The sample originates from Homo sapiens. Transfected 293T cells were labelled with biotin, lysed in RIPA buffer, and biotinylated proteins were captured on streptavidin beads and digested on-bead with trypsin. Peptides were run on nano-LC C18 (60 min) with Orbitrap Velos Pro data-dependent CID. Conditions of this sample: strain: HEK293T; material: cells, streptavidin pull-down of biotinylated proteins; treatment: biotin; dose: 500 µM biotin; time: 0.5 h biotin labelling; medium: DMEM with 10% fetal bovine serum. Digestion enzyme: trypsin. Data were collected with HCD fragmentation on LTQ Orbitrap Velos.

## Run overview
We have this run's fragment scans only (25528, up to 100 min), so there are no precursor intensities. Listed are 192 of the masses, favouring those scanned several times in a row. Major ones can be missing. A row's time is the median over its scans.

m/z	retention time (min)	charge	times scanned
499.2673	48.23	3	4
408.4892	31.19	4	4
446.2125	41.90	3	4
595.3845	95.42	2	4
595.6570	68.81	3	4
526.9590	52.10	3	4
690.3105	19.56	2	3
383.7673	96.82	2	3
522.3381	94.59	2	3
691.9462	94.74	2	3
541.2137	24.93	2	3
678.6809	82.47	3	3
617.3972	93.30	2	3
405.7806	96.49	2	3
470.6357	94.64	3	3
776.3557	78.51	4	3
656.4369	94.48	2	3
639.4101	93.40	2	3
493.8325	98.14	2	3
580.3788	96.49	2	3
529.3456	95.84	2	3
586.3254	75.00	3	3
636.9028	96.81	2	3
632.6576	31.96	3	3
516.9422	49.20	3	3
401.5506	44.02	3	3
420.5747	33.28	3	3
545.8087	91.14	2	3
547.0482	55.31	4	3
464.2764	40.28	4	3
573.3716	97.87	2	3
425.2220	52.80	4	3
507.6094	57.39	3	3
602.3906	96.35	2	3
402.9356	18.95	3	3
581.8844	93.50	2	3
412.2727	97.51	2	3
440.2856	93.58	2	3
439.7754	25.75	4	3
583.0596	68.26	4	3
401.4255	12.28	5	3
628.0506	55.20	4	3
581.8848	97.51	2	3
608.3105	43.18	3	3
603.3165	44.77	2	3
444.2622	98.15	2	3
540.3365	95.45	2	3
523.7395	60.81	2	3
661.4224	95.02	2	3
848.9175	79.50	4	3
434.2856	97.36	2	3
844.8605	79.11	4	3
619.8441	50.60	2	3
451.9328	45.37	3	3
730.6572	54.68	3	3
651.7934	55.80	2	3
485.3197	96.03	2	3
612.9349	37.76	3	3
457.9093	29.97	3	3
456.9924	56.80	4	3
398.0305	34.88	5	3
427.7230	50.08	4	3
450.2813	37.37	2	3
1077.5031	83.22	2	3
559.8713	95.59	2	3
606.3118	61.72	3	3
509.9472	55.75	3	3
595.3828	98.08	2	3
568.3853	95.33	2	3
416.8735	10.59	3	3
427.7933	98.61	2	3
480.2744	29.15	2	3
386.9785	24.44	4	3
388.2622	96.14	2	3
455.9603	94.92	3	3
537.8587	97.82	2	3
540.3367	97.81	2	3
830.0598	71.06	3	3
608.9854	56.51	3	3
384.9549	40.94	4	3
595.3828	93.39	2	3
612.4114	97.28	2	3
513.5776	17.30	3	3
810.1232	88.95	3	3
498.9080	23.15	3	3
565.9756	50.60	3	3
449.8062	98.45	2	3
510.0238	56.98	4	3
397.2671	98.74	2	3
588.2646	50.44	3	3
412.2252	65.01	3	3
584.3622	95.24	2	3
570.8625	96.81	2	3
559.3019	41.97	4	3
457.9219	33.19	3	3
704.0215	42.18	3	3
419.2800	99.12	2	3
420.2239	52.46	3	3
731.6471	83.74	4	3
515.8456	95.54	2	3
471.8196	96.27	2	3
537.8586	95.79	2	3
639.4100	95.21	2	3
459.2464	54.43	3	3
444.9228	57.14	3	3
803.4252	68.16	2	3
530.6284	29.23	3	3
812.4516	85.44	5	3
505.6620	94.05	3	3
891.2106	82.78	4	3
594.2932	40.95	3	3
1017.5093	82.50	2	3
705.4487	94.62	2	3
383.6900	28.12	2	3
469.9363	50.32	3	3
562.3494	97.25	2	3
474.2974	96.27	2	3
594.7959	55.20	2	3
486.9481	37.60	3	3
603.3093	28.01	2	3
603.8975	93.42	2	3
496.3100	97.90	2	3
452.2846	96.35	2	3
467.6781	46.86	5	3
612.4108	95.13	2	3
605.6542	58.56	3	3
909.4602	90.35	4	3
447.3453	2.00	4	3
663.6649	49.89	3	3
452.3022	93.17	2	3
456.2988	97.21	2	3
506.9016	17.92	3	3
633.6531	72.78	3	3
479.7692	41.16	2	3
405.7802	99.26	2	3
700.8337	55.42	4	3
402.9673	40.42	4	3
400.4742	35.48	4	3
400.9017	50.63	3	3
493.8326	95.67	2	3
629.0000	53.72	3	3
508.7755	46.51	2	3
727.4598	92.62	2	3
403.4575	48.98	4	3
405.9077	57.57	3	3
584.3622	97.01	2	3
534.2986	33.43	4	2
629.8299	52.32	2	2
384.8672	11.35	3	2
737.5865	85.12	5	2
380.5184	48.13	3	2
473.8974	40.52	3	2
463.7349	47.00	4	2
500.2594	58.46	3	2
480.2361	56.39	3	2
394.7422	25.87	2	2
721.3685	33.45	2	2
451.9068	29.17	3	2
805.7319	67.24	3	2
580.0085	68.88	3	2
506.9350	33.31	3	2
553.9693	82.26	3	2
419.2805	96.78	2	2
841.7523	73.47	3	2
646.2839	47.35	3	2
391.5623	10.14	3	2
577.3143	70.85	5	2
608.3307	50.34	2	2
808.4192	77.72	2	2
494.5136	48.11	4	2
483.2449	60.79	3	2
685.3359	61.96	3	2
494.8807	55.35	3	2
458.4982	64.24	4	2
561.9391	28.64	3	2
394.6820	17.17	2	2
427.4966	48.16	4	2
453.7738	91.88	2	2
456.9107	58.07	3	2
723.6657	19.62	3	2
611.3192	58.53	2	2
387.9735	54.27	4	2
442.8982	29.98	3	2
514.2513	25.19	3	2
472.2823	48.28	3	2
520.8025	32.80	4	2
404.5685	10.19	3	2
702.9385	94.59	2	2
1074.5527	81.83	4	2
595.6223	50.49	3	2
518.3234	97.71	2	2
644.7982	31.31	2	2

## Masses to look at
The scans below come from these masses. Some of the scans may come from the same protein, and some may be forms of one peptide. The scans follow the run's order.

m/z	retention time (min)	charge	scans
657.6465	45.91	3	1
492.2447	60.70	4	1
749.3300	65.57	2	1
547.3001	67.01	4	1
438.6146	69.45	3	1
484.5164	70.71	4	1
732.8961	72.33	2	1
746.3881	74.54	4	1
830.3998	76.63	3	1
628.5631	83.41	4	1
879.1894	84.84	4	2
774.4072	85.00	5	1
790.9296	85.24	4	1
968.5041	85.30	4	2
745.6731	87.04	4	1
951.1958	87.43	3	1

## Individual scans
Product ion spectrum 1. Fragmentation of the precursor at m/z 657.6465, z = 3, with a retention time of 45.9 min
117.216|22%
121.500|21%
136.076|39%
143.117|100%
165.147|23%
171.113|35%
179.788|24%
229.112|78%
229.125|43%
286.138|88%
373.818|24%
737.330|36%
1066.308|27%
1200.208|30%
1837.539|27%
Fragment assignments:
y5 2+	286.138
y4-NH3 2+	229.112
Top hit: GMPLPTSSRDASEAPDPSR 60%
Protein: Transcription elongation factor A protein 2 (TCEA2, Q15560), if the peptide is right

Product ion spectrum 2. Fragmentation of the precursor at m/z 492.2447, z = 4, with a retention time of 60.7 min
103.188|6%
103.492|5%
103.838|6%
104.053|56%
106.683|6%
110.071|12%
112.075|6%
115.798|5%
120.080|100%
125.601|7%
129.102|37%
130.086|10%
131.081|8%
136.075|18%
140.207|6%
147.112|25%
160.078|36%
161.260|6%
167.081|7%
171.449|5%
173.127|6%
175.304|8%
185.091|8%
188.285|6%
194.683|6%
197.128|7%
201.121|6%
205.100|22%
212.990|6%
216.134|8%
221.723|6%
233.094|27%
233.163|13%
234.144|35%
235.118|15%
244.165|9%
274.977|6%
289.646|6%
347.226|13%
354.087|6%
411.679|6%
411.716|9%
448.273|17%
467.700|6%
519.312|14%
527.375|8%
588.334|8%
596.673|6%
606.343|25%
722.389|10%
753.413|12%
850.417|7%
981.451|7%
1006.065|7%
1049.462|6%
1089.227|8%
Fragment assignments:
y1 +K	147.112
y2 +S	234.144
y3 +L	347.226
y4 +T	448.273
y5 +A	519.312
y6 +S	606.343
y7 +F	753.413
b2 +MT	233.094
y1-H2O	129.102
y1-NH3	130.086
y2-H2O	216.134
y6-H2O	588.334
a2	205.100
internal-LS-CO	173.127
internal-LS	201.121
internal-PH	235.118
imm M	104.053
imm H	110.071
imm F	120.080
Top hit: MTPHEKQVMMFSATLSK 99%
Protein: Spliceosome RNA helicase DDX39B (DDX39B, Q13838)

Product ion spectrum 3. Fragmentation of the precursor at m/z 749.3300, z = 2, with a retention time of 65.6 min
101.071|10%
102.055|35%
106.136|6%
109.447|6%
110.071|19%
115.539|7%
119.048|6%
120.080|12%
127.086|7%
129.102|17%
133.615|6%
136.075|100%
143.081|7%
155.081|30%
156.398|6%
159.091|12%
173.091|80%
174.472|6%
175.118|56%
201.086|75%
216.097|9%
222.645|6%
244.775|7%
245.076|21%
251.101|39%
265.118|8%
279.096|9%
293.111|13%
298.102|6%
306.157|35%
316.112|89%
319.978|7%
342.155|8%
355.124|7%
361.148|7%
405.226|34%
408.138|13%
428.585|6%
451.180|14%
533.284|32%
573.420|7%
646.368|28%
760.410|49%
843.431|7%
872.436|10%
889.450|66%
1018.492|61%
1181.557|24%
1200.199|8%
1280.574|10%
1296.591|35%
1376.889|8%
Fragment assignments:
y1 +R	175.118
y2 +M	306.157
y3 +V	405.226
y4 +Q	533.284
y5 +L	646.368
y6 +N	760.410
y7 +E	889.450
y8 +E	1018.492
y9 +Y	1181.557
y10 +D	1296.591
b2 +AE	201.086
b3 +D	316.112
b3-H2O	298.102
a2	173.091
internal-ED	245.076
internal-DY-CO	251.101
internal-YE-CO	265.118
internal-DY	279.096
internal-YE	293.111
internal-EDY	408.138
imm Q	101.071
imm E	102.055
imm Y	136.075
Top hit: AEDYEENLQVMR picked at isotope +1 90%
Protein: Kinesin-like protein KIF23 (KIF23, Q02241)

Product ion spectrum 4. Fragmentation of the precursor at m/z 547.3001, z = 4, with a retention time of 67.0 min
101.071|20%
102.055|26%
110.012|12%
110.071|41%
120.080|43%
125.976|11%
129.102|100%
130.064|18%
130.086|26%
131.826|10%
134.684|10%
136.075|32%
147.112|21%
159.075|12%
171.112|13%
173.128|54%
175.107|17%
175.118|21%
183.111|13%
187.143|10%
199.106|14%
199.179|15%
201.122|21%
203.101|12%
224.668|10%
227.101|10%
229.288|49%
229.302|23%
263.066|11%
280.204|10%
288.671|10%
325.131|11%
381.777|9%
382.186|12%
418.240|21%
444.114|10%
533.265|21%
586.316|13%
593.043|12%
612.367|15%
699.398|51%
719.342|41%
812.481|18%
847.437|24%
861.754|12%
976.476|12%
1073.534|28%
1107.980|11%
Fragment assignments:
y1 +R	175.118
y4 +GVS	418.240
y5 +D	533.265
y6 +W	719.342
y7 +K	847.437
y8 +E	976.476
y9 +P	1073.534
b2 +SI	201.122
b6	586.316
b7 +L	699.398
b8 +I	812.481
b2-H2O	183.111
a2	173.128
imm E	102.055
Top hit: SIAKADLIVTTPEKWDGVSR 99%
Protein: Activating signal cointegrator 1 complex subunit 3 (ASCC3, Q8N3C0)

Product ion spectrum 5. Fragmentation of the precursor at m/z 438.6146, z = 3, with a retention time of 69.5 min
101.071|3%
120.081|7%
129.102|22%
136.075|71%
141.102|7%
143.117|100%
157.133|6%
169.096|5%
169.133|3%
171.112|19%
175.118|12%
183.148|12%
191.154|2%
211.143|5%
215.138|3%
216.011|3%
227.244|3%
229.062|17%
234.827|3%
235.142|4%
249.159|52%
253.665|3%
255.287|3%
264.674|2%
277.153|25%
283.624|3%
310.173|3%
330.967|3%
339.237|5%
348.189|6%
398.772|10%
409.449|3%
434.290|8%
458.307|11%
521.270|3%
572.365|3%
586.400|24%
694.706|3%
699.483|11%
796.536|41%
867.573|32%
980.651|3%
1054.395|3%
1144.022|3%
Fragment assignments:
y1 +R	175.118
y4 +ALV	458.307
y5 +K	586.400
y6 +L	699.483
y7 +P	796.536
y7 2+	398.772
y8 +A	867.573
y8 2+	434.290
y9 +I	980.651
y10 2+ +Y	572.365
b2 +AV	171.112
a2	143.117
internal-AP-CO	141.102
internal-AP	169.096
internal-PL-CO	183.148
internal-PL	211.143
internal-YI-CO	249.159
internal-YI	277.153
internal-PLK	339.237
internal-YIA	348.189
imm Y	136.075
Top hit: AVYIAPLKALVR 99%
Protein: Activating signal cointegrator 1 complex subunit 3 (ASCC3, Q8N3C0)

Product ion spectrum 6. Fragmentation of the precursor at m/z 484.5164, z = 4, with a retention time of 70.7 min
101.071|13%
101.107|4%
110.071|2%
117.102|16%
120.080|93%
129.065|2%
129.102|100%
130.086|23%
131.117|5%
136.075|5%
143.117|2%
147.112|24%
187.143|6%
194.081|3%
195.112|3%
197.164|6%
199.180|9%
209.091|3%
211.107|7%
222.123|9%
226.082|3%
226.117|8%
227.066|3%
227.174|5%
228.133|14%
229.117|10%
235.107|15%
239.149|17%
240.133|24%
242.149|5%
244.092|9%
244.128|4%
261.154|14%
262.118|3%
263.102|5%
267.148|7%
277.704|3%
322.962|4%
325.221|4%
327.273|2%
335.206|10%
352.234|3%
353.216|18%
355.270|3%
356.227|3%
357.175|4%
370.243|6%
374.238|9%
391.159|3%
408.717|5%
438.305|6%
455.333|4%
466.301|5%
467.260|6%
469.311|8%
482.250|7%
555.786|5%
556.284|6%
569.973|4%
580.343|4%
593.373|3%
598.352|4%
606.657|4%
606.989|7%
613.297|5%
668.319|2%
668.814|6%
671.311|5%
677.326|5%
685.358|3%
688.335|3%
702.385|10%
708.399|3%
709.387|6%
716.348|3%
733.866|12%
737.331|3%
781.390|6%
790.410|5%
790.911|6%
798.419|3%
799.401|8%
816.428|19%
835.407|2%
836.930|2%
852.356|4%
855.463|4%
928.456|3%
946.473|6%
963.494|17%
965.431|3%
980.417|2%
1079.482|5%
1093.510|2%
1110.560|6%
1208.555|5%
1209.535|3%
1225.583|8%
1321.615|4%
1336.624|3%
Fragment assignments:
y1 +K	147.112
y2 +N	261.154
y3 +L	374.238
y6 +GRD	702.385
y7 +N	816.428
y7 2+	408.717
y8 +F	963.494
y8 2+	482.250
y9 +F	1110.560
y9 2+	555.786
y10 +D	1225.583
y10 2+	613.297
y11 2+ +Q	677.326
y12 2+ +L	733.866
y13 2+ +L	790.410
y14 3+ +K	569.973
b2 +VQ	228.133
b3 +K	356.227
b4 +L	469.311
y1-H2O	129.102
y1-NH3	130.086
y2-NH3	244.128
y6-NH3	685.358
y7-H2O	798.419
y7-NH3	799.401
y8-NH3	946.473
y10-NH3	1208.555
y11-NH3	1336.624
y11-H2O 2+	668.319
y11-NH3 2+	668.814
b2-NH3	211.107
internal-LL-CO	199.180
internal-LL	227.174
internal-DL	229.117
internal-DF-CO	235.107
internal-LQ	242.149
internal-QD	244.092
internal-FN	262.118
internal-DF	263.102
internal-KLL	355.270
internal-LQD	357.175
internal-QKL	370.243
internal-QDF	391.159
imm Q	101.071
imm K	101.107
imm F	120.080
y9 2+ isotope	556.284
y13 2+ isotope	790.911
Top hit: VQKLLQDFFNGRDLNK 99%
Protein: Heat shock 70 kDa protein 1A (HSPA1A, P0DMV8)

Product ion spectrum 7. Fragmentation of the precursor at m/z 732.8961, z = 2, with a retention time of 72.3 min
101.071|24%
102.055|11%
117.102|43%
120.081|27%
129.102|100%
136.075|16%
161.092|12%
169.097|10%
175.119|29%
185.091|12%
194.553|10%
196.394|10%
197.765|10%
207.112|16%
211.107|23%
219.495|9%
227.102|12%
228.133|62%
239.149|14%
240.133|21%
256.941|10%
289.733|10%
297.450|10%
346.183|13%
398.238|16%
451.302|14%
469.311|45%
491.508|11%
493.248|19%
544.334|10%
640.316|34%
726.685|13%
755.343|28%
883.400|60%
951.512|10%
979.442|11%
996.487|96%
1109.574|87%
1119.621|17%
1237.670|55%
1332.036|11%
Against scan 6, the neutral mass is about 470.26 Da lighter. Recurring here: that scan's b2 and b4. Shifted by that mass: that scan's y9 to 640.316 (y5 here).
Fragment assignments:
y1 +R	175.119
y3 +NG	346.183
y4 +F	493.248
y5 +F	640.316
y6 +D	755.343
y7 +Q	883.400
y8 +L	996.487
y9 +L	1109.574
y10 +K	1237.670
b2 +VQ	228.133
b4 +KL	469.311
b9	1119.621
b2-NH3	211.107
b4-H2O	451.302
imm Q	101.071
imm F	120.081
Top hit: VQKLLQDFFNGR 90%
Protein: Heat shock 70 kDa protein 1A (HSPA1A, P0DMV8)

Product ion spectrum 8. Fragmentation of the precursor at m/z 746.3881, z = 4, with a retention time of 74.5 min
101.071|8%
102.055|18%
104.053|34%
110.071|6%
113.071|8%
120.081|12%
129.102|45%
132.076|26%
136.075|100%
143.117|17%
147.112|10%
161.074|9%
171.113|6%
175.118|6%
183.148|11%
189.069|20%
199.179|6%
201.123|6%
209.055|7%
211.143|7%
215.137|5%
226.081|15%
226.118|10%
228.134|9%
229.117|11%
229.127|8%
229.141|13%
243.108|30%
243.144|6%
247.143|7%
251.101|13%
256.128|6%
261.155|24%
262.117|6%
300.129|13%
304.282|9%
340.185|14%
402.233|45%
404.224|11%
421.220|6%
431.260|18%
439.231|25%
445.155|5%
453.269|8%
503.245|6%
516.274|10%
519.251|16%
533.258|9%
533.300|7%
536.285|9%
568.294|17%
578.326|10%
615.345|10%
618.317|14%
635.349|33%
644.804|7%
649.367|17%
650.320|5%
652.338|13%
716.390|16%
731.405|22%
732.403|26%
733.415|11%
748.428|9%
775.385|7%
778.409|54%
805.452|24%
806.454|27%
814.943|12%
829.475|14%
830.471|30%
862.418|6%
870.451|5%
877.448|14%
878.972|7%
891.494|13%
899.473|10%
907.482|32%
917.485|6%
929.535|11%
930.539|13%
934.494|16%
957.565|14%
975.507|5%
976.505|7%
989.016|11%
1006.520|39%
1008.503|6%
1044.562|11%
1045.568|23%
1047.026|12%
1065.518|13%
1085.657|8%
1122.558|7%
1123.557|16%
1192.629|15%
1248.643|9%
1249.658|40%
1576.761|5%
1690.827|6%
Fragment assignments: no assignments
Top hit: unassigned

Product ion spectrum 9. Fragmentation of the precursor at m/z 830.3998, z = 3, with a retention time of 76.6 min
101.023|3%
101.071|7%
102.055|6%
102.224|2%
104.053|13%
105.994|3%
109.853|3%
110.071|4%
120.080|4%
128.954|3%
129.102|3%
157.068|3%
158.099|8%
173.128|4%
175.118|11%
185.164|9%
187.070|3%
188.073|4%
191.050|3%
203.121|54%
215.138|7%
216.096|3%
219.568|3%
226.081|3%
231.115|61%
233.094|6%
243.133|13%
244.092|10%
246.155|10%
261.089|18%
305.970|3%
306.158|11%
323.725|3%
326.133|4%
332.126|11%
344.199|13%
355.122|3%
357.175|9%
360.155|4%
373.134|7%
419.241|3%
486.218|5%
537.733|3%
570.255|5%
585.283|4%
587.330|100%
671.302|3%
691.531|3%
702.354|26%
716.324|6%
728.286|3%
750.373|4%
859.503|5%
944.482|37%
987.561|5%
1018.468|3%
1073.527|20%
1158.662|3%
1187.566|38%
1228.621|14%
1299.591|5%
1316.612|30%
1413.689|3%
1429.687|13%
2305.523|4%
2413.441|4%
Fragment assignments: no assignments
Top hit: no confident match

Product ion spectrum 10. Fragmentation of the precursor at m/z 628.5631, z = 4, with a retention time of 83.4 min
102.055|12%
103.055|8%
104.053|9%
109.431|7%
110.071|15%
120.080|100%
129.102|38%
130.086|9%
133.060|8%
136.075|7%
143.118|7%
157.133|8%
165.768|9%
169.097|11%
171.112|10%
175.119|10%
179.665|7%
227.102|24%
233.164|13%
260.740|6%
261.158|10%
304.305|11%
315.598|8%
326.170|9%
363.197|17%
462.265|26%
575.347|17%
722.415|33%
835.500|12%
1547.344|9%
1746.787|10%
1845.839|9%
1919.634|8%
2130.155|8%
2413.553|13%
Fragment assignments:
y1 +R	175.119
y3 +ST	363.197
y4 +V	462.265
y5 +L	575.347
y6 +F	722.415
y7 +I	835.500
a1	102.055
internal-PE	227.102
internal-FI-CO	233.164
internal-FI	261.158
internal-PEV	326.170
imm M	104.053
imm H	110.071
imm F	120.080
Top hit: EKNMHSFNTDPEVFIFLVSTR 90%
Protein: Lymphoid-specific helicase (HELLS, Q9NRZ9)

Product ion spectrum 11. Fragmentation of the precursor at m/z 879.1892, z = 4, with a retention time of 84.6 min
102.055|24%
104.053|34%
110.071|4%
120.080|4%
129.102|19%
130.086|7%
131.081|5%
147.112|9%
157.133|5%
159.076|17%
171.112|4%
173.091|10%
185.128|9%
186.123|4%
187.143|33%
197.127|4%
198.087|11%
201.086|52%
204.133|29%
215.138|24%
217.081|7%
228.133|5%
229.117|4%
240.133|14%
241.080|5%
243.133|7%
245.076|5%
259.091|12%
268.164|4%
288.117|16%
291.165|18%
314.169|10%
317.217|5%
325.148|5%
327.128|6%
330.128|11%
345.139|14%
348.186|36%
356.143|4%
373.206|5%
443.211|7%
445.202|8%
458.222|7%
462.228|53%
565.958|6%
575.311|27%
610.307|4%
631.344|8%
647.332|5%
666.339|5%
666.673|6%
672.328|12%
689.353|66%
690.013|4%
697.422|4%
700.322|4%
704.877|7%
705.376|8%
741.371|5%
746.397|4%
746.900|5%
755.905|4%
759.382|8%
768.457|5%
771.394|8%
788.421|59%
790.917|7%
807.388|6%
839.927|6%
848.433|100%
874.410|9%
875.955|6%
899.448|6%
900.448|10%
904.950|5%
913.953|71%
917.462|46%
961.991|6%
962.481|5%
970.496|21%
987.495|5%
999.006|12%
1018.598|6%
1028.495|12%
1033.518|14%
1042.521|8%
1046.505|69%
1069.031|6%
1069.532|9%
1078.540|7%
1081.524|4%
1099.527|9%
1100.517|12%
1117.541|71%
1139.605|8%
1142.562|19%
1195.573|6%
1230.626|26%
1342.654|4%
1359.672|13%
Fragment assignments:
y1 +K	147.112
y2 +G	204.133
y3 +S	291.165
y4 +G	348.186
y5 +N	462.228
y6 +L	575.311
y7 +N	689.353
y8 +V	788.421
y9 +E	917.462
y10 +E	1046.505
y11 +A	1117.541
y12 +L	1230.626
y13 +E	1359.672
y31 3+	1081.524
b2 +TI	215.138
b4 +GT	373.206
b7 +KPV	697.422
b8 +A	768.457
b10 +HI	1018.598
b12 2+ +DQ	631.344
b13 2+ +F	704.877
b15 2+ +TA	790.917
b16 2+ +D	848.433
b16 3+	565.958
b17 2+ +M	913.953
b18 2+ +L	970.496
b18 3+	647.332
b19 2+ +G	999.006
b19 3+	666.339
b20 2+ +S	1042.521
b22 2+ +AE	1142.562
y1-H2O	129.102
y1-NH3	130.086
y2-H2O	186.123
y5-NH3	445.202
y7-NH3	672.328
y8-NH3	771.394
y9-H2O	899.448
y10-H2O	1028.495
y11-H2O	1099.527
b2-H2O	197.127
b14-H2O 2+	746.397
b16-NH3 2+	839.927
b17-H2O 2+	904.950
b20-H2O 2+	1033.518
b21-H2O 2+	1069.031
b21-NH3 2+	1069.532
a2	187.143
internal-GT-CO	131.081
internal-LA-CO	157.133
internal-GT	159.076
internal-IG	171.112
internal-TA	173.091
internal-LA	185.128
internal-AE	201.086
internal-NL	228.133
internal-ID	229.117
internal-EE-H2O	241.080
internal-EL	243.133
internal-EE	259.091
internal-PVA	268.164
internal-TAD	288.117
internal-AEL	314.169
internal-AEE	330.128
internal-GSAE	345.139
internal-ELAE	443.211
imm E	102.055
imm M	104.053
imm H	110.071
imm F	120.080
b19 3+ isotope	666.673
b13 2+ isotope	705.376
b14-H2O 2+ isotope	746.900
Top hit: TIGTKPVAHIDQFTADMLGSAELAEEVNLNGSGK 99%
Protein: T-complex protein 1 subunit delta (CCT4, P50991)

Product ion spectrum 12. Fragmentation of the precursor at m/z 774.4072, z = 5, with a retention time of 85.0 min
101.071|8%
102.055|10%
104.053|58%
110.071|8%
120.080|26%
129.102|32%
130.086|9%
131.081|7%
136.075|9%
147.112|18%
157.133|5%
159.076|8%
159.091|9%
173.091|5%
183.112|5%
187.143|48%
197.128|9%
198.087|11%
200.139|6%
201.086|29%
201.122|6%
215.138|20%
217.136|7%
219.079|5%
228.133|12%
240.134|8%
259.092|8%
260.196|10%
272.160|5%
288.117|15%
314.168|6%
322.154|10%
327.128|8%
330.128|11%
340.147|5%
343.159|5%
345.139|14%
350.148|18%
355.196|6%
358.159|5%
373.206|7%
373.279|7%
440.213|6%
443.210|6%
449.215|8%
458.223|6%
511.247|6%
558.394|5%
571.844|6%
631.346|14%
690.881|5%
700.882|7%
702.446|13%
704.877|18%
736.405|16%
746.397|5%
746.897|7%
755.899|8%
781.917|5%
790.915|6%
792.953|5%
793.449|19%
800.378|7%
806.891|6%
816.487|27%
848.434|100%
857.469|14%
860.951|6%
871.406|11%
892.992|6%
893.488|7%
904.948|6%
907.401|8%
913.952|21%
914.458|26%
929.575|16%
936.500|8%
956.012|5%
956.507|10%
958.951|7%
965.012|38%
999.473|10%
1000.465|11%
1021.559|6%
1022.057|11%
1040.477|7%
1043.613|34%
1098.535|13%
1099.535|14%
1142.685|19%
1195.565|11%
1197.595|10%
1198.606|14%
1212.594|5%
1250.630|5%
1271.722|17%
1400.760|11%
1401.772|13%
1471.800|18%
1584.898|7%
Relative to scan 11, the neutral mass is about 354.27 Da heavier. The peaks in common include that scan's b2, b4, b12 2+, b13 2+, b15 2+, b16 2+, b17 2+ and y1. Shifted by that mass: that scan's y2 to 558.394 (y5 here), y4 to 702.446 (y7 here), y5 to 816.487 (y8 here), y6 to 929.575 (y9 here), y7 to 1043.613 (y10 here).
Fragment assignments:
y1 +K	147.112
y2 +L	260.196
y3 +L	373.279
y3 2+	187.143
y5 +GK	558.394
y7 +GS	702.446
y8 +N	816.487
y9 +L	929.575
y10 +N	1043.613
y11 +V	1142.685
y11 2+	571.844
y12 +E	1271.722
y13 +E	1400.760
y13 2+	700.882
y14 +A	1471.800
y14 2+	736.405
y15 +L	1584.898
y15 2+	792.953
y16 2+ +E	857.469
y17 2+ +A	892.992
y18 2+ +S	936.500
y19 2+ +G	965.012
y20 2+ +L	1021.559
b2 +TI	215.138
b3 +G	272.160
b4 +T	373.206
b12 2+	631.346
b13 2+ +F	704.877
b15 2+ +TA	790.915
b16 2+ +D	848.434
b17 2+ +M	913.952
y1-H2O	129.102
y1-NH3	130.086
y19-H2O 2+	956.012
y19-NH3 2+	956.507
b2-H2O	197.128
b4-H2O	355.196
b14-H2O 2+	746.397
b14-NH3 2+	746.897
b15-H2O 2+	781.917
b17-H2O 2+	904.948
internal-GT-CO	131.081
internal-GT	159.076
internal-TA	173.091
internal-NL-CO	200.139
internal-AE	201.086
internal-NL	228.133
internal-EE	259.092
internal-TAD	288.117
internal-AEL	314.168
internal-AEE	330.128
internal-EEV-H2O	340.147
internal-EVN	343.159
internal-GSAE	345.139
internal-EEV	358.159
internal-ELAE	443.210
imm Q	101.071
imm E	102.055
imm M	104.053
imm H	110.071
imm F	120.080
y17 2+ isotope	893.488
b17 2+ isotope	914.458
y20 2+ isotope	1022.057
y13 isotope	1401.772
Top hit: TIGTKPVAHIDQFTADMLGSAELAEEVNLNGSGKLLK 99%
Protein: T-complex protein 1 subunit delta (CCT4, P50991)

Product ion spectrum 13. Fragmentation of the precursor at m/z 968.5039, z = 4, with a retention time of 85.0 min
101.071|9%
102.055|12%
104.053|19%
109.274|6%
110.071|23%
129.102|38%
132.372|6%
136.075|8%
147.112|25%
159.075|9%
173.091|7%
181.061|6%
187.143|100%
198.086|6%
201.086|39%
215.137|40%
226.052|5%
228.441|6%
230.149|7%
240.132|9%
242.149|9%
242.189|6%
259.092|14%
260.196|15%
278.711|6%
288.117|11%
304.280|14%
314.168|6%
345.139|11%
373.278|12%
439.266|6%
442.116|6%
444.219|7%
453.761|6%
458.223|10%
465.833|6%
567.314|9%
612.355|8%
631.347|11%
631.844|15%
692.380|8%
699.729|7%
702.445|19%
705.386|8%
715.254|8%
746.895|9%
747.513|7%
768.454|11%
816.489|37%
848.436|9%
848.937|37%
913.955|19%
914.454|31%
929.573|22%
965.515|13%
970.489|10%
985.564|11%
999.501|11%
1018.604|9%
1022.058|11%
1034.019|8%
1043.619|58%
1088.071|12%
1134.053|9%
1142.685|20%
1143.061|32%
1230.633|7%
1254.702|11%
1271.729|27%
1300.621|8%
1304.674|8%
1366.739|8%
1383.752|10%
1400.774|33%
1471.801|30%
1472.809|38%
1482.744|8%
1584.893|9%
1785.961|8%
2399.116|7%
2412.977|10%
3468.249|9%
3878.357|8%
Fragment assignments:
y1 +K	147.112
y2 +L	260.196
y3 +L	373.278
y3 2+	187.143
y7	702.445
y8 +N	816.489
y9 +L	929.573
y10 +N	1043.619
y11 +V	1142.685
y12 +E	1271.729
y13 +E	1400.774
y14 +A	1471.801
y15 +L	1584.893
y24 2+	1230.633
y28 2+	1482.744
b2 +TI	215.137
b8	768.454
b10 +HI	1018.604
b11 2+ +D	567.314
b12 2+ +Q[Deamidated]	631.844
b13 2+ +F	705.386
b16 2+ +TAD	848.937
b17 2+ +M	914.454
b19 2+ +LG	999.501
b22 2+ +SAE	1143.061
y1-H2O	129.102
y2-H2O	242.189
y12-NH3	1254.702
y13-NH3	1383.752
y13-NH3 2+	692.380
b5-H2O 2+	242.149
b14-H2O 2+	746.895
b20-H2O 2+	1034.019
b22-H2O 2+	1134.053
internal-GT	159.075
internal-TA	173.091
internal-AE	201.086
internal-TK	230.149
internal-EE	259.092
internal-TAD	288.117
internal-AEL	314.168
internal-GSAE	345.139
imm E	102.055
imm M	104.053
imm H	110.071
y14 isotope	1472.809
Top hit: TIGTKPVAHIDQ[Deamidated]FTADMLGSAELAEEVNLNGSGKLLK picked at isotope +2 85%
Protein: T-complex protein 1 subunit delta (CCT4, P50991)

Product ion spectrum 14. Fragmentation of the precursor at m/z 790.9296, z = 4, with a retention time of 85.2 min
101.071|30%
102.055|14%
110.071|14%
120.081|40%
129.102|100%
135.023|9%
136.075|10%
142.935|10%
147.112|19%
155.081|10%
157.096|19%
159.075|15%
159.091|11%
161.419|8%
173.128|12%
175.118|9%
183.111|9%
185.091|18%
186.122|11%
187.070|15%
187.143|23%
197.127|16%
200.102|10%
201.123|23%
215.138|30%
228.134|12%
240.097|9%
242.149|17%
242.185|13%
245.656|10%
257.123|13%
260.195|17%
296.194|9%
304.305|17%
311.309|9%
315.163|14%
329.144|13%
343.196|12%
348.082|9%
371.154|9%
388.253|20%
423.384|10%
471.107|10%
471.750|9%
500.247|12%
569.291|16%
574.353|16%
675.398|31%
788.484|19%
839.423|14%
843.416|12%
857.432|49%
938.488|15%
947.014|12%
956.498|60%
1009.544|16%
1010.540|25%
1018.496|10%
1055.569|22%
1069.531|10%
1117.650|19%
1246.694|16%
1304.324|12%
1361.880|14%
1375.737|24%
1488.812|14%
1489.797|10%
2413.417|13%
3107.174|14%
Fragment assignments:
y1 +K	147.112
y2 +I	260.195
y3 +Q	388.253
y5 +SV	574.353
y6 +T	675.398
y7 +L	788.484
y10 +SNK	1117.650
y11 +E	1246.694
y12 +E	1375.737
y13 +L	1488.812
b2 +IK	242.185
b9	857.432
b10 +V	956.498
b11 +V	1055.569
y1-H2O	129.102
b9-H2O	839.423
b10-H2O	938.488
internal-SVQ	315.163
internal-SPGS	329.144
internal-TLQ	343.196
internal-PGSE	371.154
internal-PGSEVV	569.291
imm Q	101.071
imm E	102.055
imm F	120.081
y13 isotope	1489.797
Top hit: IKTGSPGSEVVTLQQFLEESNKLTSVQIK 99%
Protein: Girdin (CCDC88A, Q3V6T2)

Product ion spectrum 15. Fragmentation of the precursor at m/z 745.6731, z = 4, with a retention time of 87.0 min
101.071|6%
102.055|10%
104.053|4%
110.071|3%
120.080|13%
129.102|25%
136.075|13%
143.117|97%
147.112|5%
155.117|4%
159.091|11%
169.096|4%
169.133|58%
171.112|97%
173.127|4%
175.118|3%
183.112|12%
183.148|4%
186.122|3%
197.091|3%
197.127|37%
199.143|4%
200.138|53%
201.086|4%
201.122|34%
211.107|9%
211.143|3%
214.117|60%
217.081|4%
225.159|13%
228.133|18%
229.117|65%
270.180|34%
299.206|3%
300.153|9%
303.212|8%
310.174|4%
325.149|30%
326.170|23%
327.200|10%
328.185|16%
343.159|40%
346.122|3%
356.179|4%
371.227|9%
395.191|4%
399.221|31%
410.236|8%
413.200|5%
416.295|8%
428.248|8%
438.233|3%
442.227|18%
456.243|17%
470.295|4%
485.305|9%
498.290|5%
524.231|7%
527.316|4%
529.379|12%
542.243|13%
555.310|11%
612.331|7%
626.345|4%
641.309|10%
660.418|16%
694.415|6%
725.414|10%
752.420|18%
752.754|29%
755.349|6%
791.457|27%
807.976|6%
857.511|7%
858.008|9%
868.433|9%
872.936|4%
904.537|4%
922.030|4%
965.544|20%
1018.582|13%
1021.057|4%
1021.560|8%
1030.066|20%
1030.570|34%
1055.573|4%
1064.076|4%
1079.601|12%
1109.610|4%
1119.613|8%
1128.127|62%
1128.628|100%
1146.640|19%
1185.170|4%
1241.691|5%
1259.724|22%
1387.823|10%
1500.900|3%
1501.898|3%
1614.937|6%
Fragment assignments:
y1 +K	147.112
y2 +R	303.212
y3 +L	416.295
y4 +L	529.379
y5 +M	660.418
y6 +M	791.457
y7 +I	904.537
y8 +N	1018.582
y9 +Q	1146.640
y10 +L	1259.724
y11 +K	1387.823
y11 2+	694.415
y12 +L	1500.900
y13 +N	1614.937
y13 2+	807.976
y14 2+ +V	857.511
y15 2+ +E	922.030
y16 2+ +S	965.544
y17 2+ +E	1030.066
y18 2+ +V	1079.601
y19 2+ +P	1128.127
y19 3+	752.420
y21 2+ +NI	1241.691
b2 +AV	171.112
b3 +V	270.180
b4 +E	399.221
b5 +V	498.290
b6 +N	612.331
b7 +I	725.414
y1-H2O	129.102
y3-NH3 2+	200.138
y17-H2O 2+	1021.057
y17-NH3 2+	1021.560
a2	143.117
a4	371.227
a5	470.295
internal-PV-CO	169.133
internal-IP-CO	183.148
internal-VN-CO	186.122
internal-PV	197.127
internal-VV	199.143
internal-VE-CO	201.122
internal-VE-H2O	211.107
internal-IP	211.143
internal-VN	214.117
internal-ES	217.081
internal-NI	228.133
internal-VE	229.117
internal-VVE-H2O	310.174
internal-EVN-H2O	325.149
internal-PVE	326.170
internal-VNI	327.200
internal-VVE	328.185
internal-EVN	343.159
internal-ESE	346.122
internal-PVES	413.200
internal-VEVN	442.227
internal-EVNI	456.243
internal-PVESE	542.243
internal-PVESEV	641.309
imm Q	101.071
imm E	102.055
imm M	104.053
y19 3+ isotope	752.754
y14 2+ isotope	858.008
y17 2+ isotope	1030.570
y19 2+ isotope	1128.628
y12 isotope	1501.898
Top hit: AVVEVNIPVESEVNLKLQNIMMLLRK 99%
Protein: Lymphoid-specific helicase (HELLS, Q9NRZ9)

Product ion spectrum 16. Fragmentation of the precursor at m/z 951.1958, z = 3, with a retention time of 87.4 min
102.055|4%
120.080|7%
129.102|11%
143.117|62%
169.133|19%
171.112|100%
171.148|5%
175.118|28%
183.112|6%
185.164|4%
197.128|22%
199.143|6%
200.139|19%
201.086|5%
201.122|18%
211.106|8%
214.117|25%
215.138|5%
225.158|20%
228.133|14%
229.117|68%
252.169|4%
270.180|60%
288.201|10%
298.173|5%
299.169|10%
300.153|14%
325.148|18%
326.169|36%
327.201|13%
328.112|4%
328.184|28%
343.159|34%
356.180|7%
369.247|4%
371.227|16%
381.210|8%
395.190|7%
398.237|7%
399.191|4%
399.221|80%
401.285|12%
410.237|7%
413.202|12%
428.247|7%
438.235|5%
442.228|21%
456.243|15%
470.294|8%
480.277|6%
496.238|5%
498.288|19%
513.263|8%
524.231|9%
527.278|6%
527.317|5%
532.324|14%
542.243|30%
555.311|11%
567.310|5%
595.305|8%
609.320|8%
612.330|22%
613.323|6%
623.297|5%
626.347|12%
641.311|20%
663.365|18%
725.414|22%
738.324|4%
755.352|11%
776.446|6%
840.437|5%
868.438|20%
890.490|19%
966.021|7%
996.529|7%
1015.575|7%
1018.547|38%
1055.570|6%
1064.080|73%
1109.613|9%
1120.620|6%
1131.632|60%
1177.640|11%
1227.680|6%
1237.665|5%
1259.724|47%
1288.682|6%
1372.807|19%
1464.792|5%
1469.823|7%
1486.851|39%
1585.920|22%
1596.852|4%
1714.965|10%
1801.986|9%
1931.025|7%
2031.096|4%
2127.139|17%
Against scan 15, this peptide measures about 128.10 Da lighter. The peaks in common include that scan's b2, b3, b4, b5, b6 and b7. Moved by the same mass: that scan's y2 to 175.118 (y1 here), y3 to 288.201 (y2 here), y4 to 401.285 (y3 here), y5 to 532.324 (y4 here), y6 to 663.365 (y5 here).
Fragment assignments:
y1 +R	175.118
y2 +L	288.201
y3 +L	401.285
y4 +M	532.324
y5 +M	663.365
y6 +I	776.446
y7 +N	890.490
y8 +Q	1018.547
y9 +L	1131.632
y10 +K	1259.724
y11 +L	1372.807
y12 +N	1486.851
y13 +V	1585.920
y14 +E	1714.965
y15 +S	1801.986
y16 +E	1931.025
y16 2+	966.021
y18 +PV	2127.139
y18 2+	1064.080
y19 2+ +I	1120.620
y20 2+ +N	1177.640
b2 +AV	171.112
b3 +V	270.180
b4 +E	399.221
b5 +V	498.288
b6 +N	612.330
b7 +I	725.414
y12-NH3	1469.823
y18-NH3 2+	1055.570
b3-H2O	252.169
b4-H2O	381.210
b5-H2O	480.277
b6-NH3	595.305
a2	143.117
a4	371.227
a5	470.294
internal-PV-CO	169.133
internal-VV-CO	171.148
internal-PV	197.128
internal-VV	199.143
internal-NI-CO	200.139
internal-VE-CO	201.122
internal-VE-H2O	211.106
internal-VN	214.117
internal-NI	228.133
internal-VE	229.117
internal-EVN-H2O	325.148
internal-PVE	326.169
internal-VNI	327.201
internal-VVE	328.184
internal-EVN	343.159
internal-PVES	413.202
internal-VEVN	442.228
internal-EVNI	456.243
internal-PVESE	542.243
internal-PVESEV	641.311
imm E	102.055
Top hit: AVVEVNIPVESEVNLKLQNIMMLLR 99%
Protein: Lymphoid-specific helicase (HELLS, Q9NRZ9)

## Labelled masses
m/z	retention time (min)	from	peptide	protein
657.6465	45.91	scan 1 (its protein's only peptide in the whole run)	GMPLPTSSRDASEAPDPSR (uncertain)	TCEA2, if the peptide is right (rests on one peptide)
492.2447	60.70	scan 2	MTPHEKQVMMFSATLSK	DDX39B
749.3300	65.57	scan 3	AEDYEENLQVMR picked at isotope +1	KIF23
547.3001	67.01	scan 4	SIAKADLIVTTPEKWDGVSR	ASCC3
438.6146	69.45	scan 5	AVYIAPLKALVR	ASCC3
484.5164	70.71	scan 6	VQKLLQDFFNGRDLNK	HSPA1A
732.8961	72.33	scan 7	VQKLLQDFFNGR	HSPA1A
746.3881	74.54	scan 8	unknown	-
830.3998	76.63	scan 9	unknown	-
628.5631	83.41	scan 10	EKNMHSFNTDPEVFIFLVSTR	HELLS
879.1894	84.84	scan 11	TIGTKPVAHIDQFTADMLGSAELAEEVNLNGSGK	CCT4
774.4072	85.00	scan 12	TIGTKPVAHIDQFTADMLGSAELAEEVNLNGSGKLLK	CCT4
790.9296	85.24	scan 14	IKTGSPGSEVVTLQQFLEESNKLTSVQIK	CCDC88A
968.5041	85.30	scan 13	TIGTKPVAHIDQ[Deamidated]FTADMLGSAELAEEVNLNGSGKLLK picked at isotope +2	CCT4
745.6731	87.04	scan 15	AVVEVNIPVESEVNLKLQNIMMLLRK	HELLS
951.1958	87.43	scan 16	AVVEVNIPVESEVNLKLQNIMMLLR	HELLS

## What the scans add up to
- Scans 4 and 5: 2 peptides of Activating signal cointegrator 1 complex subunit 3 (ASCC3, Q8N3C0). These scans cover residues 1375-1386 and 1417-1436 of its 2202 residues.
- Scans 6 and 7: 2 peptides of Heat shock 70 kDa protein 1A (HSPA1A, P0DMV8). These scans cover residues 346-361 of its 641 residues.
- Scans 10, 15 and 16: 3 peptides of Lymphoid-specific helicase (HELLS, Q9NRZ9). These scans cover residues 544-569 and 655-675 of its 838 residues.
- Scans 11, 12 and 13: 2 peptides of T-complex protein 1 subunit delta (CCT4, P50991). These scans cover residues 339-375 of its 539 residues.